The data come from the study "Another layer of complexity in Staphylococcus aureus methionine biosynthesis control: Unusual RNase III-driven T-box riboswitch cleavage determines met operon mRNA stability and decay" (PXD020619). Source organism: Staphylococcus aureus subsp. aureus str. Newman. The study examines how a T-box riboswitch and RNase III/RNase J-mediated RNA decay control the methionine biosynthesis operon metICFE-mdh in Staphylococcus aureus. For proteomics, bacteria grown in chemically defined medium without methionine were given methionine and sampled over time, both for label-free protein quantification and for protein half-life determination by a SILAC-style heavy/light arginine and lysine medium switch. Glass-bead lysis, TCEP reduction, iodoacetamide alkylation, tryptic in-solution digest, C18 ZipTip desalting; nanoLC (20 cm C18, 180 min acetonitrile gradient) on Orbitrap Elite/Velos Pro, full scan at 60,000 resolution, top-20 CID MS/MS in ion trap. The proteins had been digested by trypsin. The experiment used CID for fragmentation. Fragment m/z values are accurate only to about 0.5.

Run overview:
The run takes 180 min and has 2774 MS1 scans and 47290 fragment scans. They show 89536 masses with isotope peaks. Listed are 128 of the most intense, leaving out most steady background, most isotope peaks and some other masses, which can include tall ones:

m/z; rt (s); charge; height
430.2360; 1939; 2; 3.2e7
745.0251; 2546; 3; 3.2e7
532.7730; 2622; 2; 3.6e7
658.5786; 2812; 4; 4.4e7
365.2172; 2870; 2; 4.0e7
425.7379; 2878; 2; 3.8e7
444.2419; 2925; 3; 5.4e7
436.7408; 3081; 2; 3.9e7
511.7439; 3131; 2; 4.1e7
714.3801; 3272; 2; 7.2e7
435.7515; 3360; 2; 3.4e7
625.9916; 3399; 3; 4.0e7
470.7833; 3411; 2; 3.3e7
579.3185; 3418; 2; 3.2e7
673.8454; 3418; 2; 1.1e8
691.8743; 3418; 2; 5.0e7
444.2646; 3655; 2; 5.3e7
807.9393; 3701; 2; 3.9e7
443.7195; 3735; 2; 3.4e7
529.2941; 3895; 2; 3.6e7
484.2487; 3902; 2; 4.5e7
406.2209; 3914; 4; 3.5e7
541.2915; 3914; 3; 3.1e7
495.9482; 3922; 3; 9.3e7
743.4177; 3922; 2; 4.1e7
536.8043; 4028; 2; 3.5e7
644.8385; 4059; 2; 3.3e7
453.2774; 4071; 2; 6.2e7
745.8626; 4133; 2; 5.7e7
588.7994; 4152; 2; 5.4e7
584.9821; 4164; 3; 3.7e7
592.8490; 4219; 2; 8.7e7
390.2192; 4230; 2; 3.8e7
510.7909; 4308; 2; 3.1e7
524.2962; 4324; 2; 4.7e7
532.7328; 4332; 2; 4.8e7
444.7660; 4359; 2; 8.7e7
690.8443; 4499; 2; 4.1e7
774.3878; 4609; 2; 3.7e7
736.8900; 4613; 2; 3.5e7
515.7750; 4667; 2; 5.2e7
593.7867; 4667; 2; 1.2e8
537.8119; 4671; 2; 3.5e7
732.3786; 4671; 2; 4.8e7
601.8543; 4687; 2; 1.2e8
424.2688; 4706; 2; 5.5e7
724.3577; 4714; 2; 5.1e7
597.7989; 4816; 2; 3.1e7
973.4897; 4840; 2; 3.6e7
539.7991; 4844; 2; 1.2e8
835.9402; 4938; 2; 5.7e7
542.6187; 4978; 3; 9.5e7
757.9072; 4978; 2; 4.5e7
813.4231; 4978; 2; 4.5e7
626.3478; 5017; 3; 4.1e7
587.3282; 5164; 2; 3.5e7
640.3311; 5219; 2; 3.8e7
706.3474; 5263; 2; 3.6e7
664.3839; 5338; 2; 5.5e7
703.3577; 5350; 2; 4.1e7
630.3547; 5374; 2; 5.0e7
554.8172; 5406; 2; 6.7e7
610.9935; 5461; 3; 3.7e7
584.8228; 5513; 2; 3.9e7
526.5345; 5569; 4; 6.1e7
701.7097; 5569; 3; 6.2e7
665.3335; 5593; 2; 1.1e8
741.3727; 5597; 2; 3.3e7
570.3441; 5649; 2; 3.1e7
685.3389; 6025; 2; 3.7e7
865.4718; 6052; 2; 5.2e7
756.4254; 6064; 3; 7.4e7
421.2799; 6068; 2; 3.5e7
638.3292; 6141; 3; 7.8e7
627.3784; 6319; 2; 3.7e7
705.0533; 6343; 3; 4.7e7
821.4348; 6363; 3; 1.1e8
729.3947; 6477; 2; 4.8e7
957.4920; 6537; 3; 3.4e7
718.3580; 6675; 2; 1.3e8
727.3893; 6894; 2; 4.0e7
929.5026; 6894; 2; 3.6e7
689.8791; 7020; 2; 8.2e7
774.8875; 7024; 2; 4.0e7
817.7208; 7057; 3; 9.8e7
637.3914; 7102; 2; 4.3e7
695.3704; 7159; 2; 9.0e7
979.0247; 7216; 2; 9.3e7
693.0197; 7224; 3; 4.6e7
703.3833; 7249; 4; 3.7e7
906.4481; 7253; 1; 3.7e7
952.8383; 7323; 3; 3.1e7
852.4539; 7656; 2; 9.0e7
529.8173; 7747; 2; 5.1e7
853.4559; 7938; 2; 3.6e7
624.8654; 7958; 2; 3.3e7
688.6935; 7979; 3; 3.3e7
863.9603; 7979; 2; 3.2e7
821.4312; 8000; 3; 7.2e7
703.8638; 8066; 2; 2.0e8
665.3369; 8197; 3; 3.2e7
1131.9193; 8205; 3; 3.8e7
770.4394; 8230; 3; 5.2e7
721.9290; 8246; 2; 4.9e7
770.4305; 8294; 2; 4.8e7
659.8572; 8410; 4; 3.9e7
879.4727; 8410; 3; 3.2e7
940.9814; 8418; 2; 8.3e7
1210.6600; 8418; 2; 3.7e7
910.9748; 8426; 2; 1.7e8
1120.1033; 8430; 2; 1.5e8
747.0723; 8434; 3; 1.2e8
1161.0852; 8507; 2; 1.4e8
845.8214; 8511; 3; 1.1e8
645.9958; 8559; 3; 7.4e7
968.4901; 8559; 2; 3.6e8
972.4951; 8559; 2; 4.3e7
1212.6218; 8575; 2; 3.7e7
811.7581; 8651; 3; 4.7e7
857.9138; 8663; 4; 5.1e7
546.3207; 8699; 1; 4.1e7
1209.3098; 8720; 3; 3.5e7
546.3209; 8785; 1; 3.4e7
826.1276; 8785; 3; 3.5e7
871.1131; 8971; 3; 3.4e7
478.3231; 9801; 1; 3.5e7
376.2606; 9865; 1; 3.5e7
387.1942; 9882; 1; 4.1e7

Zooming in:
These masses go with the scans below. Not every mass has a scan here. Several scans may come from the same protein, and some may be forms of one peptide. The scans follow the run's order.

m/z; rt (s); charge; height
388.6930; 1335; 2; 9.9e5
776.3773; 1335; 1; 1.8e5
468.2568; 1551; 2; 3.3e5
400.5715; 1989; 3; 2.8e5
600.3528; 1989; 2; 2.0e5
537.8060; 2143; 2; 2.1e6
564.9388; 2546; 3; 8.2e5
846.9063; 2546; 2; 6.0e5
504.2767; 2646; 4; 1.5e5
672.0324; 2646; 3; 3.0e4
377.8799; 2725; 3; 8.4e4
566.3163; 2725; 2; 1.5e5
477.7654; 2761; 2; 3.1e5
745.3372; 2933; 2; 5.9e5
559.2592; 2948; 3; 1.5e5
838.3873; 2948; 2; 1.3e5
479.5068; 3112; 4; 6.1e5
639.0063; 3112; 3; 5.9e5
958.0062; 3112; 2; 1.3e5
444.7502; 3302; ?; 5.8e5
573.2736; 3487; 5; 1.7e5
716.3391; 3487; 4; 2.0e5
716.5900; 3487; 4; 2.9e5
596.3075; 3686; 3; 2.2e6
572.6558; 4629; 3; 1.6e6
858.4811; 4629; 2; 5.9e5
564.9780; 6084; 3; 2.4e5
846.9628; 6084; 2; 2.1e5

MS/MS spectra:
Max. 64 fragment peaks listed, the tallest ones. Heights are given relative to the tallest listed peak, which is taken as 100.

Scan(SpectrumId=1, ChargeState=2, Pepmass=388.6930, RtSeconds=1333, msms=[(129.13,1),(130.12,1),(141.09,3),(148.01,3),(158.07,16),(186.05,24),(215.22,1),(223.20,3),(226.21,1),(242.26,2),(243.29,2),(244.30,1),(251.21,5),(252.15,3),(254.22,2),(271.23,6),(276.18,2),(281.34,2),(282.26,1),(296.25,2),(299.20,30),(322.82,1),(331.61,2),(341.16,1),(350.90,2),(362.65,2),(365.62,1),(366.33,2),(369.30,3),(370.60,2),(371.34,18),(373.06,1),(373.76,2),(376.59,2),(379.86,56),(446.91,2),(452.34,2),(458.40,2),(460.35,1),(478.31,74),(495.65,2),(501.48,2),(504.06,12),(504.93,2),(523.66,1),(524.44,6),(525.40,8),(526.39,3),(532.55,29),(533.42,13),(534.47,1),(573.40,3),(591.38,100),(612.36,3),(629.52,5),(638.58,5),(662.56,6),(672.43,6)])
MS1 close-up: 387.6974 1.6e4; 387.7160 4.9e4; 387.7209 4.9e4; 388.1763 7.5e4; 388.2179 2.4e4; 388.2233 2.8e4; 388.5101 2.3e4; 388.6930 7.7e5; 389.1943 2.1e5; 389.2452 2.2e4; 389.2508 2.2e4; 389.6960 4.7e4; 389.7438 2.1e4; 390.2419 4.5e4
Interpreted peaks:
* 148.01 = y1+ +E
* 276.18 = y2+ +K
* 478.31 = y4+ +SD
* 591.38 = y5+ +L
* 662.56 = y6+ +A
* 186.05 = b2+ +NA
* 299.20 = b3+ +L
* 501.48 = b5+ +SD
* 629.52 = b6+ +K
* 573.40 = y5-H2O+
* 369.30 = b4-NH3+
* 612.36 = b6-NH3+
* 158.07 = a2+
* 271.23 = a3+
* 379.86 = p-H2O++
Peptide candidates: {"NALSDKE": "near certain, 99%"}
Source protein: Uncharacterized protein (NWMN_1645, A0A0H3K8U0)

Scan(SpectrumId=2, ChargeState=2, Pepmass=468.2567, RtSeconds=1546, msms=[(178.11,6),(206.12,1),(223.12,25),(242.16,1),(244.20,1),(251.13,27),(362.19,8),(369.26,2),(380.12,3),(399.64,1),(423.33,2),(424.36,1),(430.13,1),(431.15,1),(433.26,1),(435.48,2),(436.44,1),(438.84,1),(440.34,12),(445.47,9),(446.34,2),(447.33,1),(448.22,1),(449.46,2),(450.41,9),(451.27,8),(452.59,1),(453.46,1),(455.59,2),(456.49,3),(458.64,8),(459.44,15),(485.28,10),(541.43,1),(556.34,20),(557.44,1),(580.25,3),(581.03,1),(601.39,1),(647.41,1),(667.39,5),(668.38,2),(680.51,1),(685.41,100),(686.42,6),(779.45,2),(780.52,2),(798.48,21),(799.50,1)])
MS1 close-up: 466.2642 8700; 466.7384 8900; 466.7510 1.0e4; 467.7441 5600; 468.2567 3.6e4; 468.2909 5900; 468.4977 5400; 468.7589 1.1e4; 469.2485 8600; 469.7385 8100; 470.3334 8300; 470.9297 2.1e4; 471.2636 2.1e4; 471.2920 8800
Interpreted peaks:
* 485.28 = y4+
* 556.34 = y5+ +A
* 685.41 = y6+ +E
* 798.48 = y7+ +I
* 251.13 = b2+ +HI
* 380.12 = b3+ +E
* 451.27 = b4+ +A
* 667.39 = y6-H2O+
* 362.19 = b3-H2O+
* 223.12 = a2+
* 423.33 = a4+
* 459.44 = p-H2O++
* 557.44 = y5+ iso1
* 686.42 = y6+ iso1
* 799.50 = y7+ iso1
Peptide candidates: {"HIEAPVNR": "near certain, 99%"}
Source protein: 2-dehydropantoate 2-reductase (apbA, A0A0H3KAD7)

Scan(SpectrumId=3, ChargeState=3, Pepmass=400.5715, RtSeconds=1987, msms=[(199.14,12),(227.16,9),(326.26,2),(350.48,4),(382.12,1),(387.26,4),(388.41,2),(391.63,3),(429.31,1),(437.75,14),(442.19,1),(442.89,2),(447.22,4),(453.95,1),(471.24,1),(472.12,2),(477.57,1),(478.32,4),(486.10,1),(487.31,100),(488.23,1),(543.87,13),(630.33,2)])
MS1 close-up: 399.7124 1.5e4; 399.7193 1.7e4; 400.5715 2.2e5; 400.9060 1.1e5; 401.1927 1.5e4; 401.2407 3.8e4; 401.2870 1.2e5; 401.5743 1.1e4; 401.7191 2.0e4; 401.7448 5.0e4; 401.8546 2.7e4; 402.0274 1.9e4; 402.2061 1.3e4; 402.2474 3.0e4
Interpreted peaks:
* 387.26 = y8++
* 437.75 = y9++ +T
* 487.31 = y10++ +V
* 543.87 = y11++ +L
* 227.16 = b2+ +LL
* 478.32 = y10-H2O++
* 199.14 = a2+
Peptide candidates: {"LLVTSEKPGAGK": "very likely, 90%"}
Source protein: non-specific protein-tyrosine kinase (capB, A0A0H3K5M2)

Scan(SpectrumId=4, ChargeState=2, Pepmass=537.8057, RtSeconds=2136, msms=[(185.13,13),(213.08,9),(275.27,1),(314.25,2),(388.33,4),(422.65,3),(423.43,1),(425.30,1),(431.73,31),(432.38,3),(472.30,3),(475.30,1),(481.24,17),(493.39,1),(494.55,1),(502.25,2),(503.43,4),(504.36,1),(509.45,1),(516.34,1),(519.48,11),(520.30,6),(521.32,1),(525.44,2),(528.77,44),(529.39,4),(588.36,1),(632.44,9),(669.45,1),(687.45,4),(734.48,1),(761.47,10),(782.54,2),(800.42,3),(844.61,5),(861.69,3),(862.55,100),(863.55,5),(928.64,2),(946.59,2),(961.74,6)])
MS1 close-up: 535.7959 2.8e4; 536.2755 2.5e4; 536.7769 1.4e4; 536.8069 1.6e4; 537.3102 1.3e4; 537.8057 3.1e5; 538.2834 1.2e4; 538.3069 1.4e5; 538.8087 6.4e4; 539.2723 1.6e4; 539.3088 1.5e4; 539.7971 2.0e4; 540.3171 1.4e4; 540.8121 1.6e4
Interpreted peaks:
* 275.27 = y2+ +KK
* 388.33 = y3+ +L
* 503.43 = y4+ +D
* 632.44 = y5+ +E
* 761.47 = y6+ +E
* 862.55 = y7+ +T
* 431.73 = y7++
* 961.74 = y8+ +V
* 481.24 = y8++
* 213.08 = b2+ +IV
* 314.25 = b3+ +T
* 687.45 = b6+ +EED
* 800.42 = b7+ +L
* 928.64 = b8+ +K
* 844.61 = y7-H2O+
* 472.30 = y8-H2O++
* 425.30 = b4-H2O+
* 185.13 = a2+
* 528.77 = p-H2O++
* 504.36 = y4+ iso1
* 863.55 = y7+ iso1
Peptide candidates: {"IVTEEDLKK": "near certain, 99%"}
Source protein: Uncharacterized protein (NWMN_1645, A0A0H3K8U0)

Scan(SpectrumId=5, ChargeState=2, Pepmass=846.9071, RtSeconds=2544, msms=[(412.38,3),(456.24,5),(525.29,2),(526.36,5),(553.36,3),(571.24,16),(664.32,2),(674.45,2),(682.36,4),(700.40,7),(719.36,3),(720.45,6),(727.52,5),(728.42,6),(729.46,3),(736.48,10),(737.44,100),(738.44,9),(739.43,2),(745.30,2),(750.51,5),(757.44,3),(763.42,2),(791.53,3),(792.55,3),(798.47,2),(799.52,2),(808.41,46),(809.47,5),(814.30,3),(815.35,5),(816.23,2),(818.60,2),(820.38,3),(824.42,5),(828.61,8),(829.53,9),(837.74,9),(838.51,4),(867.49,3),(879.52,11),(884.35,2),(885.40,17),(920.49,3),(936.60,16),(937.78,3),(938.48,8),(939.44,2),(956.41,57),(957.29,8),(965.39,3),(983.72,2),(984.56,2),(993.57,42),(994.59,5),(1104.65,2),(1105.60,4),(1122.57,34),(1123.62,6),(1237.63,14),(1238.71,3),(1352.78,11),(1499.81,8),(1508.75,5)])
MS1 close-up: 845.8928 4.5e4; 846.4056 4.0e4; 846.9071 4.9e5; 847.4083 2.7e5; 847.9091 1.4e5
Interpreted peaks:
* 412.38 = y3+ +NLR[Label:13C(6)15N(4)]
* 526.36 = y4+ +N
* 737.44 = y6+ +PN
* 808.41 = y7+ +A
* 879.52 = y8+ +A
* 936.60 = y9+ +G
* 993.57 = y10+ +G
* 1122.57 = y11+ +E
* 1237.63 = y12+ +D
* 1352.78 = y13+ +D
* 1499.81 = y14+ +F
* 750.51 = y14++
* 818.60 = y15++ +K[Label:13C(6)15N(2)]
* 456.24 = b4+
* 571.24 = b5+ +D
* 700.40 = b6+ +E
* 757.44 = b7+ +G
* 814.30 = b8+ +G
* 885.40 = b9+ +A
* 956.41 = b10+ +A
* 1508.75 = b15+
* 719.36 = y6-H2O+
* 720.45 = y6-NH3+
* 791.53 = y7-NH3+
* 1104.65 = y11-H2O+
* 1105.60 = y11-NH3+
* 553.36 = b5-H2O+
* 682.36 = b6-H2O+
* 867.49 = b9-H2O+
* 938.48 = b10-H2O+
* 837.74 = p-H2O++
* 738.44 = y6+ iso1
* 809.47 = y7+ iso1
* 937.78 = y9+ iso1
* 957.29 = b10+ iso1
* 994.59 = y10+ iso1
* 1123.62 = y11+ iso1
* 1238.71 = y12+ iso1
Peptide candidates: {"GK[Label:13C(6)15N(2)]FDDEGGAAPNNNLR[Label:13C(6)15N(4)]": "near certain, 99%"}
Source protein: Uncharacterized protein (NWMN_1645, A0A0H3K8U0)

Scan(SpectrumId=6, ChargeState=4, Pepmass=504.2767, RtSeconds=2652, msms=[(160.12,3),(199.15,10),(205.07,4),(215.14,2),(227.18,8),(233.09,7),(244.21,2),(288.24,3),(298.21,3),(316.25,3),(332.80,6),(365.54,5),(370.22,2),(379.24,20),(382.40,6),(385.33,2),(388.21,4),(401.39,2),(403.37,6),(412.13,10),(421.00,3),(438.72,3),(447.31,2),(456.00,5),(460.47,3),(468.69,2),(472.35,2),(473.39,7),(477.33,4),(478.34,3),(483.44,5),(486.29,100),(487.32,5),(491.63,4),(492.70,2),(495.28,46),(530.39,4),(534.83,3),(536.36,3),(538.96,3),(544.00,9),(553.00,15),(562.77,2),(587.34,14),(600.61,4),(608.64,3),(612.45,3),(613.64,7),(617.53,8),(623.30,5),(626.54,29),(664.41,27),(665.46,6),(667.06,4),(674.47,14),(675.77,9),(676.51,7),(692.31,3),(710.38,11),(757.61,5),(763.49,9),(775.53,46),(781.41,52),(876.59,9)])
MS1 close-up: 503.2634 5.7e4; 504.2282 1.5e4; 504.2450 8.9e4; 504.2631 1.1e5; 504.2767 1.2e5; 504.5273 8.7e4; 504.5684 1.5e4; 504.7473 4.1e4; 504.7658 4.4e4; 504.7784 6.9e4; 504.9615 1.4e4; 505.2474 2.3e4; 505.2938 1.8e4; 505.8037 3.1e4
Interpreted peaks:
* 244.21 = y2+ +PK
* 664.41 = y5+ +YEK
* 763.49 = y6+ +V
* 473.39 = b4+
* 587.34 = b5+ +N
* 553.00 = b10++
* 626.54 = b11++ +F
* 675.77 = b12++ +V
* 757.61 = b13++ +Y
* 227.18 = y2-NH3+
* 199.15 = b2-NH3+
* 544.00 = b10-H2O++
* 316.25 = a3+
* 617.53 = b11-H2O++ or b16-H2O+++
* 665.46 = y5+ iso1
Peptide candidates: {"SKKENTTTTLFVYEKPK": "near certain, 99%"}
Source protein: non-specific protein-tyrosine kinase (capB, A0A0H3K5M2)

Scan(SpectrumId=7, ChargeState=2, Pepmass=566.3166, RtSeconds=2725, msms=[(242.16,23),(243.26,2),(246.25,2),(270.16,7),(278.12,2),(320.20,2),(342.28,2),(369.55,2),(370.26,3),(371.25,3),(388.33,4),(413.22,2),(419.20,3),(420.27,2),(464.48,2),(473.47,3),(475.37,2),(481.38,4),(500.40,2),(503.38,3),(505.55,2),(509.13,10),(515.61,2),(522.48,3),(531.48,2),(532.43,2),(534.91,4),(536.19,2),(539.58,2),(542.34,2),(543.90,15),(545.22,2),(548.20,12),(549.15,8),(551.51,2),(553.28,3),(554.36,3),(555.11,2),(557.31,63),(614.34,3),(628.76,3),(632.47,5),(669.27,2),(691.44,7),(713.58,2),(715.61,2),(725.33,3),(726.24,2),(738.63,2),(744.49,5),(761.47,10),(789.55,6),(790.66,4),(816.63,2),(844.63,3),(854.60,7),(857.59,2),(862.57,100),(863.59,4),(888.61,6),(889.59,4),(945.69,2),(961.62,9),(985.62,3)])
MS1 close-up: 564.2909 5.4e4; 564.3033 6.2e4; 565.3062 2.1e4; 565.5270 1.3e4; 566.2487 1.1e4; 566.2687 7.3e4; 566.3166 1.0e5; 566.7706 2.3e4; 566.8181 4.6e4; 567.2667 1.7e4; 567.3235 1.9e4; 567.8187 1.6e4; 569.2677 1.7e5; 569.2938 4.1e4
Against scan 4, this peptide measures about 57.02 Da heavier. The peaks in common include that scan's y3+, y4+, y5+, y6+, y7+, y8+ and y8++. Moved by the same mass: scan 4's b3+ to 371.25, b7+ to 857.59, b8+ to 985.62.
Interpreted peaks:
* 388.33 = y3+ +LKK
* 503.38 = y4+ +D
* 632.47 = y5+ +E
* 761.47 = y6+ +E
* 862.57 = y7+ +T
* 961.62 = y8+ +V
* 481.38 = y8++
* 371.25 = b3+ +[Carbamidomethyl]-IVT
* 500.40 = b4+ +E
* 857.59 = b7+ +EDL
* 985.62 = b8+ +K
* 614.34 = y5-H2O+
* 242.16 = a2+
* 557.31 = p-H2O++
* 863.59 = y7+ iso1
Peptide candidates: {"[Carbamidomethyl]-IVTEEDLKK": "very likely, 85%", "another sequence or form": "long shot, 15%"}
Source protein: Uncharacterized protein (NWMN_1645, A0A0H3K8U0)

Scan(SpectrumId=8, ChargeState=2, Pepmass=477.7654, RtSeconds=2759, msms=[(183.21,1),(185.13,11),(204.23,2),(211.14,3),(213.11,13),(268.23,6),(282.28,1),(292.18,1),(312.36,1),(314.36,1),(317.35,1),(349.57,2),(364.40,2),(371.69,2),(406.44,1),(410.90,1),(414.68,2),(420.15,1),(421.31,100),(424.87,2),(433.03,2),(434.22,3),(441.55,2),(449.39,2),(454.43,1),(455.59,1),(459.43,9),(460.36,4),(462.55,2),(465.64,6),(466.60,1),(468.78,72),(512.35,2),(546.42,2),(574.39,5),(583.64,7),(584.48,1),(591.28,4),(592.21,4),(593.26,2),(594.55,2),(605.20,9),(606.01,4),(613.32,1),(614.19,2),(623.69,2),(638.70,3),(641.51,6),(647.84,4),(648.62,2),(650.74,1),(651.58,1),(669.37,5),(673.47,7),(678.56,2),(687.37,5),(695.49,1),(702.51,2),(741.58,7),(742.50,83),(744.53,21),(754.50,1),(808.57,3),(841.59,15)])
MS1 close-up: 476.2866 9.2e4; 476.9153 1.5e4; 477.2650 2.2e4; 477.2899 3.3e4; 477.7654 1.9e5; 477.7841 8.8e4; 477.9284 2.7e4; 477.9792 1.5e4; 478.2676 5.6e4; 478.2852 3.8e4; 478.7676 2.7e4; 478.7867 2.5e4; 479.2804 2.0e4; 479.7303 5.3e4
Relative to scan 4, the neutral mass is about 120.08 Da lighter. The peaks in common include that scan's b2+ and b6+. Moved by the same mass: scan 4's y3+ to 268.23 (y2+ here), y5+ to 512.35 (y4+ here), y6+ to 641.51 (y5+ here), y7+ to 742.50 (y6+ here), y8+ to 841.59 (y7+ here).
Interpreted peaks:
* 268.23 = y2+ +LK[Label:13C(6)15N(2)]
* 512.35 = y4+ +ED
* 641.51 = y5+ +E
* 742.50 = y6+ +T
* 841.59 = y7+ +V
* 421.31 = y7++
* 213.11 = b2+ +IV
* 687.37 = b6+
* 669.37 = b6-H2O+
* 185.13 = a2+
* 468.78 = p-H2O++
Peptide candidates: {"IVTEEDLK[Label:13C(6)15N(2)]": "near certain, 98%"}
Source protein: Uncharacterized protein (NWMN_1645, A0A0H3K8U0)

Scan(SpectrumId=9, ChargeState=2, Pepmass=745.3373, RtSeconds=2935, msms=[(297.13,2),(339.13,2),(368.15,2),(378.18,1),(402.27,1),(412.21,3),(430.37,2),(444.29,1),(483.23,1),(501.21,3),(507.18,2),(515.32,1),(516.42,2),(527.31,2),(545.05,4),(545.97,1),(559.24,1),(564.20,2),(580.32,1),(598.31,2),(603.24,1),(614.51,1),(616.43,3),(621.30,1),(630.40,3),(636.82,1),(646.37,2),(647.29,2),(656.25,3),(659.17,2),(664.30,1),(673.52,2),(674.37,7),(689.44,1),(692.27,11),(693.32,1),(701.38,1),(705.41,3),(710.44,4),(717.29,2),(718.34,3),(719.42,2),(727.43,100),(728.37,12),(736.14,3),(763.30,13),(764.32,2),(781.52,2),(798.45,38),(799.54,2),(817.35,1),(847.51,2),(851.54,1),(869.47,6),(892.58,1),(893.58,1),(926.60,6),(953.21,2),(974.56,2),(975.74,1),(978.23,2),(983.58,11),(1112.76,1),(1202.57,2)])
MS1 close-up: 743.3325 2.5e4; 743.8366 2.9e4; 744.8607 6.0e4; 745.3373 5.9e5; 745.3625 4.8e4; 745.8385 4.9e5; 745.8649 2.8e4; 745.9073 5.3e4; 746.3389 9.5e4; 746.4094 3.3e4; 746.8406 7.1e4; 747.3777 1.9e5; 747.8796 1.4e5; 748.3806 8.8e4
Interpreted peaks:
* 516.42 = y4+
* 630.40 = y5+ +N
* 727.43 = y6+ +P
* 798.45 = y7+ +A
* 869.47 = y8+ +A
* 926.60 = y9+ +G
* 983.58 = y10+ +G
* 692.27 = b7+
* 763.30 = b8+ +A
* 710.44 = y6-NH3+
* 674.37 = b7-H2O+
* 693.32 = b7+ iso1
* 728.37 = y6+ iso1
* 764.32 = b8+ iso1
* 799.54 = y7+ iso1
Peptide candidates: {"FDDEGGAAPNNNLR": "near certain, 99%"}
Source protein: Uncharacterized protein (NWMN_1645, A0A0H3K8U0)

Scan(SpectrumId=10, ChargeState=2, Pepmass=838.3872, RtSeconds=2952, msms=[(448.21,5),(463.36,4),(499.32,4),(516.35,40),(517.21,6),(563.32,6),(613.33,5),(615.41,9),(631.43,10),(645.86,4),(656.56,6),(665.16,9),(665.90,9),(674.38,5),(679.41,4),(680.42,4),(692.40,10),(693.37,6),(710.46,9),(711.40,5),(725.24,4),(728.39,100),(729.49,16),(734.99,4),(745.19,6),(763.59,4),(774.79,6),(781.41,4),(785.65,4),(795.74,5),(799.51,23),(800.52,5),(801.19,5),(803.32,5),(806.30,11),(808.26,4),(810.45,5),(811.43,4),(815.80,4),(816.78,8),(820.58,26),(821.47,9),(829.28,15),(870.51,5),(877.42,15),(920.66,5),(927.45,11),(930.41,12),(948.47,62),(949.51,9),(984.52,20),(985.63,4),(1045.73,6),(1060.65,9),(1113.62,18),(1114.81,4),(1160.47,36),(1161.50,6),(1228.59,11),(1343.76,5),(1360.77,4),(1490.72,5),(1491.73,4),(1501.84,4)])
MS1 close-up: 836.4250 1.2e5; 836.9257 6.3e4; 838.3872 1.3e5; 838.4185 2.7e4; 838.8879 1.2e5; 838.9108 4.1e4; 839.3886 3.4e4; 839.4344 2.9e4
Interpreted peaks:
* 516.35 = y4+
* 631.43 = y5+ +N[Deamidated]
* 728.39 = y6+ +P
* 799.51 = y7+ +A
* 870.51 = y8+ +A
* 927.45 = y9+ +G
* 984.52 = y10+ +G
* 1113.62 = y11+ +E
* 1228.59 = y12+ +D
* 1343.76 = y13+ +D
* 1490.72 = y14+ +F
* 448.21 = b4+
* 563.32 = b5+ +D
* 692.40 = b6+ +E
* 806.30 = b8+ +GG
* 877.42 = b9+ +A
* 948.47 = b10+ +A
* 1160.47 = b12+ +PN[Deamidated]
* 1501.84 = b15+ +NNL
* 499.32 = y4-NH3+
* 613.33 = y5-H2O+
* 710.46 = y6-H2O+
* 781.41 = y7-H2O+
* 674.38 = b6-H2O+
* 930.41 = b10-H2O+
* 829.28 = p-H2O++
* 517.21 = y4+ iso1
* 693.37 = b6+ iso1
* 729.49 = y6+ iso1
* 800.52 = y7+ iso1
* 949.51 = b10+ iso1
* 985.63 = y10+ iso1
* 1114.81 = y11+ iso1
* 1161.50 = b12+ iso1
* 1491.73 = y14+ iso1
Peptide candidates: {"GKFDDEGGAAPN[Deamidated]NNLR": "very likely, 90%", "GKFDDEGGAAPNN[Deamidated]NLR": "long shot, 5%"}
Source protein: Uncharacterized protein (NWMN_1645, A0A0H3K8U0)

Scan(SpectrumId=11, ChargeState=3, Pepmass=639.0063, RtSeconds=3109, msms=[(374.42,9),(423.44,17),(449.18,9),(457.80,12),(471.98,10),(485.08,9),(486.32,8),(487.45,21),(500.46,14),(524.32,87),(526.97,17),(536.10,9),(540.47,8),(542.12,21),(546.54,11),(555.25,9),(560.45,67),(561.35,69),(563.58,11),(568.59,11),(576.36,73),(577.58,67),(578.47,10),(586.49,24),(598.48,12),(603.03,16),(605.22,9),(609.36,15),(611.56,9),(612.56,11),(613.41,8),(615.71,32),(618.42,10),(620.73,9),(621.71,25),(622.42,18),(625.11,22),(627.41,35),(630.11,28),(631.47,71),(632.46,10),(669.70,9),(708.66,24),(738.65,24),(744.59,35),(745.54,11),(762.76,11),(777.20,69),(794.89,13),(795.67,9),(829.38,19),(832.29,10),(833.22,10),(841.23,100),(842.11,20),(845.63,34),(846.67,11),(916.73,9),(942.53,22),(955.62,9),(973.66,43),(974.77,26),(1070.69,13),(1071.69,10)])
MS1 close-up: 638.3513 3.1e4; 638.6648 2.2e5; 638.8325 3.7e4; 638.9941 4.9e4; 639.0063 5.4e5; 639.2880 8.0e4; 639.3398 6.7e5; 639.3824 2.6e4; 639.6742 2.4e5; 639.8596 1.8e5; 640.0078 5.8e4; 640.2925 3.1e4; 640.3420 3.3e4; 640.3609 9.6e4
Interpreted peaks:
* 374.42 = y3+ +VKK
* 560.45 = y5+ +GE
* 631.47 = y6+ +A
* 744.59 = y7+ +L
* 845.63 = y8+ +T
* 423.44 = y8++
* 973.66 = y10+ +GA
* 487.45 = y10++
* 708.66 = y14++
* 777.20 = y15++ +H
* 841.23 = y17++ +GA
* 561.35 = y17+++
* 615.71 = y18+++ +Y
* 829.38 = b8+
* 942.53 = b9+ +L
* 471.98 = b9++
* 500.46 = b10++ +G
* 586.49 = b12++ +AT
* 526.97 = b11-H2O++
* 632.46 = y6+ iso1
* 745.54 = y7+ iso1
* 846.67 = y8+ iso1
* 974.77 = y10+ iso1
Peptide candidates: {"AYGAHNNTLGATLAGEVKK": "near certain, 99%"}
Source protein: Oligopeptidase F (NWMN_0870, A0A0H3KBV6)

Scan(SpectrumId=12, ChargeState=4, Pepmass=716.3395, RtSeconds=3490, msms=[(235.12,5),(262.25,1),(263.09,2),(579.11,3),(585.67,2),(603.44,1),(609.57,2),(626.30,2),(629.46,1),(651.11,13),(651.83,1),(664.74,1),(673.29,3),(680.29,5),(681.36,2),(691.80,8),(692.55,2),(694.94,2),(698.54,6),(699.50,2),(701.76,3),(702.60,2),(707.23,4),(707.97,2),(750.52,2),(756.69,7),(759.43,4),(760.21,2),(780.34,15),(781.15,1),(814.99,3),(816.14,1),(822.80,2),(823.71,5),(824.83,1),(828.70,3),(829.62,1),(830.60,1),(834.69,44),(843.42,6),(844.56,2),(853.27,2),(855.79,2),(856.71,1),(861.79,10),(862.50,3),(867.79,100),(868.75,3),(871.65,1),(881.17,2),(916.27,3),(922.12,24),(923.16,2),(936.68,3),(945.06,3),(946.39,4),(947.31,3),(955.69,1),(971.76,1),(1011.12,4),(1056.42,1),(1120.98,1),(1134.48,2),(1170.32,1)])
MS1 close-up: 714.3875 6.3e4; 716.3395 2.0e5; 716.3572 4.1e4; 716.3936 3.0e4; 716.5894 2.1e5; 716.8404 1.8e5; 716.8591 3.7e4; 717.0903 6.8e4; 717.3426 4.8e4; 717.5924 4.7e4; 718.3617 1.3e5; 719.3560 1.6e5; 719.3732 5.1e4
Interpreted peaks:
* 579.11 = y5+
* 680.29 = y6+ +T
* 843.42 = y7+ +Y
* 651.11 = y11++
* 701.76 = y12++ +T
* 759.43 = y13++ +D
* 945.06 = y16++ +QDQ
* 780.34 = y20+++
* 834.69 = y21+++ +Y
* 922.12 = y23+++ +YV
* 263.09 = b2+ +VY
* 946.39 = b16++
* 235.12 = a2+
* 867.79 = y22+++ or b22+++
* 681.36 = y6+ iso1
* 844.56 = y7+ iso1
Peptide candidates: {"VYVYAHLKQDQDTTNDKYTGMESR": "near certain, 99%"}
Source protein: Oligopeptidase F (NWMN_0870, A0A0H3KBV6)

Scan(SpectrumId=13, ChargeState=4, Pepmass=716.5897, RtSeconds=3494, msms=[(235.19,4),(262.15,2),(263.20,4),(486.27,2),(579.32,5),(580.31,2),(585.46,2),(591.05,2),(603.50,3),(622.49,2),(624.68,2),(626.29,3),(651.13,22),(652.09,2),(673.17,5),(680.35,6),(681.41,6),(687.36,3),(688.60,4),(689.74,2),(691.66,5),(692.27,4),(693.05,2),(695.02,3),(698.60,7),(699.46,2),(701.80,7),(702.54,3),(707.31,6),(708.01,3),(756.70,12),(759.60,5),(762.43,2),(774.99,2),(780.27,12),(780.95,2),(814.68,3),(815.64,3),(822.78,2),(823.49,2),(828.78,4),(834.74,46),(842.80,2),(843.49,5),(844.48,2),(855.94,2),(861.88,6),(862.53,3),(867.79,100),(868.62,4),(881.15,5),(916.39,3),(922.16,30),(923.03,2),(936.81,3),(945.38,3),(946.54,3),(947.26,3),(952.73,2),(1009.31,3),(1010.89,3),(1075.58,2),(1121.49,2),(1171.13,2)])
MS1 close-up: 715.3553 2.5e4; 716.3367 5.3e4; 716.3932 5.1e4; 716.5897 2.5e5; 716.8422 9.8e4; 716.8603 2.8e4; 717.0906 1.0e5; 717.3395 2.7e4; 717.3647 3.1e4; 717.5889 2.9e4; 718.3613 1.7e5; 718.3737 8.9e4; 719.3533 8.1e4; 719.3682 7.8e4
Interpreted peaks:
* 262.15 = y2+ +SR
* 579.32 = y5+ +GME
* 680.35 = y6+ +T
* 843.49 = y7+ +Y
* 651.13 = y11++
* 701.80 = y12++ +T
* 759.60 = y13++ +D
* 881.15 = y15++ +DQ
* 756.70 = y19+++
* 780.27 = y20+++ +A
* 834.74 = y21+++ +Y
* 922.16 = y23+++ +YV
* 263.20 = b2+ +VY
* 235.19 = a2+
* 867.79 = y22+++ or b22+++
* 580.31 = y5+ iso1
* 844.48 = y7+ iso1
Peptide candidates: {"VYVYAHLKQDQDTTNDKYTGMESR isolated at M+1": "very likely, 85%", "another sequence or form": "long shot, 15%"}
Source protein: Oligopeptidase F (NWMN_0870, A0A0H3KBV6)

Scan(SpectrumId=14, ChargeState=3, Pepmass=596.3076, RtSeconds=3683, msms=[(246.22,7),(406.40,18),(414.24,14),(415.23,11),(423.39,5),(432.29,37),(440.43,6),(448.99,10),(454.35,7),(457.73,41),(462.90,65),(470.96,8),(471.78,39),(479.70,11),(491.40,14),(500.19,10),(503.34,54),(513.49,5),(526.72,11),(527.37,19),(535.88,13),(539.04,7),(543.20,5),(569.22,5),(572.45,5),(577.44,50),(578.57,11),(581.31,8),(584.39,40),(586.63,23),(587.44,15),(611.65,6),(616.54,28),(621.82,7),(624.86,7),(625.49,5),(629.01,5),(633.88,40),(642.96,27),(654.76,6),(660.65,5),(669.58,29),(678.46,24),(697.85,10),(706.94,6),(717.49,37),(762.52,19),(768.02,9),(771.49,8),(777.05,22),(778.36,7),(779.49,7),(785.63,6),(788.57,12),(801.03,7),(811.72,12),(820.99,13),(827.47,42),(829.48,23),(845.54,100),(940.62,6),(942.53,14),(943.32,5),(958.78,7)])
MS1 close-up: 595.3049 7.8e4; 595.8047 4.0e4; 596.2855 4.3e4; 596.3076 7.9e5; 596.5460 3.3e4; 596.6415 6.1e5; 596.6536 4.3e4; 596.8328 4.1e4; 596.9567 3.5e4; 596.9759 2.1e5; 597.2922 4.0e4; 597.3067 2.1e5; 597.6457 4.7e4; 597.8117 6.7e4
Against scan 11, the neutral mass is about 128.10 Da lighter. The peaks in common include that scan's b8+, b9+, b9++ and b12++. Shifted by that mass: scan 11's y3+ to 246.22 (y2+ here), y5+ to 432.29 (y4+ here), y6+ to 503.34 (y5+ here), y7+ to 616.54 (y6+ here), y8+ to 717.49 (y7+ here).
Interpreted peaks:
* 246.22 = y2+ +VK
* 432.29 = y4+ +GE
* 503.34 = y5+ +A
* 616.54 = y6+ +L
* 717.49 = y7+ +T
* 788.57 = y8+ +A
* 845.54 = y9+ +G
* 423.39 = y9++
* 777.05 = y16++
* 829.48 = b8+
* 942.53 = b9+ +L
* 471.78 = b9++
* 535.88 = b11++ +GA
* 586.63 = b12++ +T
* 642.96 = b13++ +L
* 678.46 = b14++ +A
* 706.94 = b15++ +G
* 820.99 = b17++ +EV
* 940.62 = y10-H2O+
* 768.02 = y16-H2O++
* 462.90 = b9-H2O++
* 491.40 = b10-H2O++
* 577.44 = b12-H2O++
* 633.88 = b13-H2O++
* 669.58 = b14-H2O++
* 762.52 = b16-H2O++
* 414.24 = y4-H2O+ or y9-H2O++
* 500.19 = b10++ or b5+
Peptide candidates: {"AYGAHNNTLGATLAGEVK": "near certain, 99%"}
Source protein: Oligopeptidase F (NWMN_0870, A0A0H3KBV6)

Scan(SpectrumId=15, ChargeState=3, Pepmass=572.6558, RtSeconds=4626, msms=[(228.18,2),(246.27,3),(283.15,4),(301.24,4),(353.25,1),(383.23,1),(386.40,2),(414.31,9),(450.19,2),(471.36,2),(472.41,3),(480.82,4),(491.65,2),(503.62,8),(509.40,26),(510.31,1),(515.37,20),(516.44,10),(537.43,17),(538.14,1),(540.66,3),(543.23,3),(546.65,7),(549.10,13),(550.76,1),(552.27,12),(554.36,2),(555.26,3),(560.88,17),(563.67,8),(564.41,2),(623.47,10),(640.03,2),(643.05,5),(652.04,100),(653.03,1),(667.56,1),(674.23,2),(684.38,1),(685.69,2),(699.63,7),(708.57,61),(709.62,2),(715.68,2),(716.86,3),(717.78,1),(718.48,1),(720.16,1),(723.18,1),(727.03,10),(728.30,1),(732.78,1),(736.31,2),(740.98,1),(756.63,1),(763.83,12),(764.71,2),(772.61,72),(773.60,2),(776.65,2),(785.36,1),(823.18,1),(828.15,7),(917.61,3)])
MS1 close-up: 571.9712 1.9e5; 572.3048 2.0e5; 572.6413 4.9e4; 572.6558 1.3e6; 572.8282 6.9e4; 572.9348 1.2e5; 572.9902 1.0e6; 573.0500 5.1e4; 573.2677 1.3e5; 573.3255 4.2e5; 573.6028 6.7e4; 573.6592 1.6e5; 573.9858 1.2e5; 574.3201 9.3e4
Interpreted peaks:
* 246.27 = y2+ +VK
* 480.82 = y8++
* 623.47 = y11++ +TIA
* 652.04 = y12++ +G
* 708.57 = y13++ +L
* 772.61 = y14++ +Q
* 515.37 = y14+++
* 549.10 = y15+++ +T
* 301.24 = b3+ +ATQ
* 414.31 = b4+ +L
* 471.36 = b5+ +G
* 736.31 = b14++
* 643.05 = y12-H2O++
* 283.15 = b3-H2O+
* 555.26 = b6-NH3+
* 727.03 = b14-H2O++
* 763.83 = y14-H2O++ or y14-NH3++
Peptide candidates: {"ATQLGTIANETIKEVK": "near certain, 99%"}
Source protein: Uncharacterized protein (NWMN_1645, A0A0H3K8U0)

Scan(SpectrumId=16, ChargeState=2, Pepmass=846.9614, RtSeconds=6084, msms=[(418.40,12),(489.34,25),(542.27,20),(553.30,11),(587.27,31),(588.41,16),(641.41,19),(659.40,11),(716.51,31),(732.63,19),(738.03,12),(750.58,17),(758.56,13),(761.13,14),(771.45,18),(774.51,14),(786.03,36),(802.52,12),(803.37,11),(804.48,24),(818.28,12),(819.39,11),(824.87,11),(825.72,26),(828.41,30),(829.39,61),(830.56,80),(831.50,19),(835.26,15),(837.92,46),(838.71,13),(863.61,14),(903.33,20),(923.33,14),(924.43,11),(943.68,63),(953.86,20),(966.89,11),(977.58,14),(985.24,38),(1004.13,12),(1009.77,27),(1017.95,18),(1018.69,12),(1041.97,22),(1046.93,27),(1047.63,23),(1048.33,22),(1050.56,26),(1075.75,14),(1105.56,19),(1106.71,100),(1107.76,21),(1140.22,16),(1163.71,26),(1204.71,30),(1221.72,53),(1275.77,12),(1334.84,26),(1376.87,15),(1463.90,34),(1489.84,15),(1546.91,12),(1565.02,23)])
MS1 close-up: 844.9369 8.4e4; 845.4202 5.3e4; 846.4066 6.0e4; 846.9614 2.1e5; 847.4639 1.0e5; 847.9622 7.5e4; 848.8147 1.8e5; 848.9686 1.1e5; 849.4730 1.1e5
Interpreted peaks:
* 418.40 = y4+
* 489.34 = y5+ +A
* 588.41 = y6+ +V
* 659.40 = y7+ +A
* 716.51 = y8+ +G
* 830.56 = y9+ +N
* 943.68 = y10+ +I
* 1106.71 = y11+ +Y
* 1221.72 = y12+ +D
* 1334.84 = y13+ +I
* 1463.90 = y14+ +E
* 732.63 = y14++
* 1565.02 = y15+ +T
* 587.27 = b5+
* 750.58 = b6+ +Y
* 863.61 = b7+ +I
* 977.58 = b8+ +N
* 1105.56 = b10+ +GA
* 1204.71 = b11+ +V
* 1275.77 = b12+ +A
* 1376.87 = b13+ +T
* 1489.84 = b14+ +L
* 1546.91 = b15+ +G
* 837.92 = p-H2O++
* 831.50 = y9+ iso1
* 1107.76 = y11+ iso1
Peptide candidates: {"KTEIDYINGAVATLGK": "near certain, 99%"}
Source protein: 2-dehydropantoate 2-reductase (apbA, A0A0H3KAD7)

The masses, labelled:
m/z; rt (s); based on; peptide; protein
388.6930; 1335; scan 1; NALSDKE; Uncharacterized protein (A0A0H3K8U0)
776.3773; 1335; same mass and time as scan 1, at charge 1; NALSDKE; Uncharacterized protein (A0A0H3K8U0)
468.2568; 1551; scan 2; HIEAPVNR; apbA
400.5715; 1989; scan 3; LLVTSEKPGAGK; capB
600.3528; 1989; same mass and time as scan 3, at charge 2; LLVTSEKPGAGK; capB
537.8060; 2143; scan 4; IVTEEDLKK; Uncharacterized protein (A0A0H3K8U0)
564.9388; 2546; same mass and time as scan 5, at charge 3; GK[Label:13C(6)15N(2)]FDDEGGAAPNNNLR[Label:13C(6)15N(4)]; Uncharacterized protein (A0A0H3K8U0)
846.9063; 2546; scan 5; GK[Label:13C(6)15N(2)]FDDEGGAAPNNNLR[Label:13C(6)15N(4)]; Uncharacterized protein (A0A0H3K8U0)
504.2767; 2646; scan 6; SKKENTTTTLFVYEKPK; capB
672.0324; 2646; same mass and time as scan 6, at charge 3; SKKENTTTTLFVYEKPK; capB
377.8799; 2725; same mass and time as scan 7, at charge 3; [Carbamidomethyl]-IVTEEDLKK; Uncharacterized protein (A0A0H3K8U0)
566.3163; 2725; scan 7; [Carbamidomethyl]-IVTEEDLKK; Uncharacterized protein (A0A0H3K8U0)
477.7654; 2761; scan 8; IVTEEDLK[Label:13C(6)15N(2)]; Uncharacterized protein (A0A0H3K8U0)
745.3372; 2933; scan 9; FDDEGGAAPNNNLR; Uncharacterized protein (A0A0H3K8U0)
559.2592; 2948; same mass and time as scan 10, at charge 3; GKFDDEGGAAPN[Deamidated]NNLR (site uncertain); Uncharacterized protein (A0A0H3K8U0)
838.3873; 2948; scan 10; GKFDDEGGAAPN[Deamidated]NNLR (site uncertain); Uncharacterized protein (A0A0H3K8U0)
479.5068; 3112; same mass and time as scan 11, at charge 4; AYGAHNNTLGATLAGEVKK; Oligopeptidase F (A0A0H3KBV6)
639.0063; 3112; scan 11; AYGAHNNTLGATLAGEVKK; Oligopeptidase F (A0A0H3KBV6)
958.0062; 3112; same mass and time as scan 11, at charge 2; AYGAHNNTLGATLAGEVKK; Oligopeptidase F (A0A0H3KBV6)
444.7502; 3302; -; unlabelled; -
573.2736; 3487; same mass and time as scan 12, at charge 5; VYVYAHLKQDQDTTNDKYTGMESR; Oligopeptidase F (A0A0H3KBV6)
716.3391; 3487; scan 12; VYVYAHLKQDQDTTNDKYTGMESR; Oligopeptidase F (A0A0H3KBV6)
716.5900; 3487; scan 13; VYVYAHLKQDQDTTNDKYTGMESR isolated at M+1; Oligopeptidase F (A0A0H3KBV6)
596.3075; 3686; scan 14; AYGAHNNTLGATLAGEVK; Oligopeptidase F (A0A0H3KBV6)
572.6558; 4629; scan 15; ATQLGTIANETIKEVK; Uncharacterized protein (A0A0H3K8U0)
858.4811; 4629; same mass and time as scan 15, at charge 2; ATQLGTIANETIKEVK; Uncharacterized protein (A0A0H3K8U0)
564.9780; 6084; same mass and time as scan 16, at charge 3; KTEIDYINGAVATLGK; apbA
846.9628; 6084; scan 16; KTEIDYINGAVATLGK; apbA

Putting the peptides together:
- Scans 1, 4, 5, 7, 8, 9, 10 and 15: 6 peptides of Uncharacterized protein (NWMN_1645, A0A0H3K8U0). These scans cover residues 53-68, 107-131 and 134-140 of its 140 residues.
- Scans 2 and 16: 2 peptides of 2-dehydropantoate 2-reductase (apbA, A0A0H3KAD7). These scans cover residues 269-284 and 287-294 of its 311 residues.
- Scans 3 and 6: 2 peptides of non-specific protein-tyrosine kinase (capB, A0A0H3K5M2). These scans cover residues 5-21 and 47-58 of its 231 residues.
- Scans 11, 12, 13 and 14: 3 peptides of Oligopeptidase F (NWMN_0870, A0A0H3KBV6). These scans cover residues 76-99 and 226-244 of its 602 residues.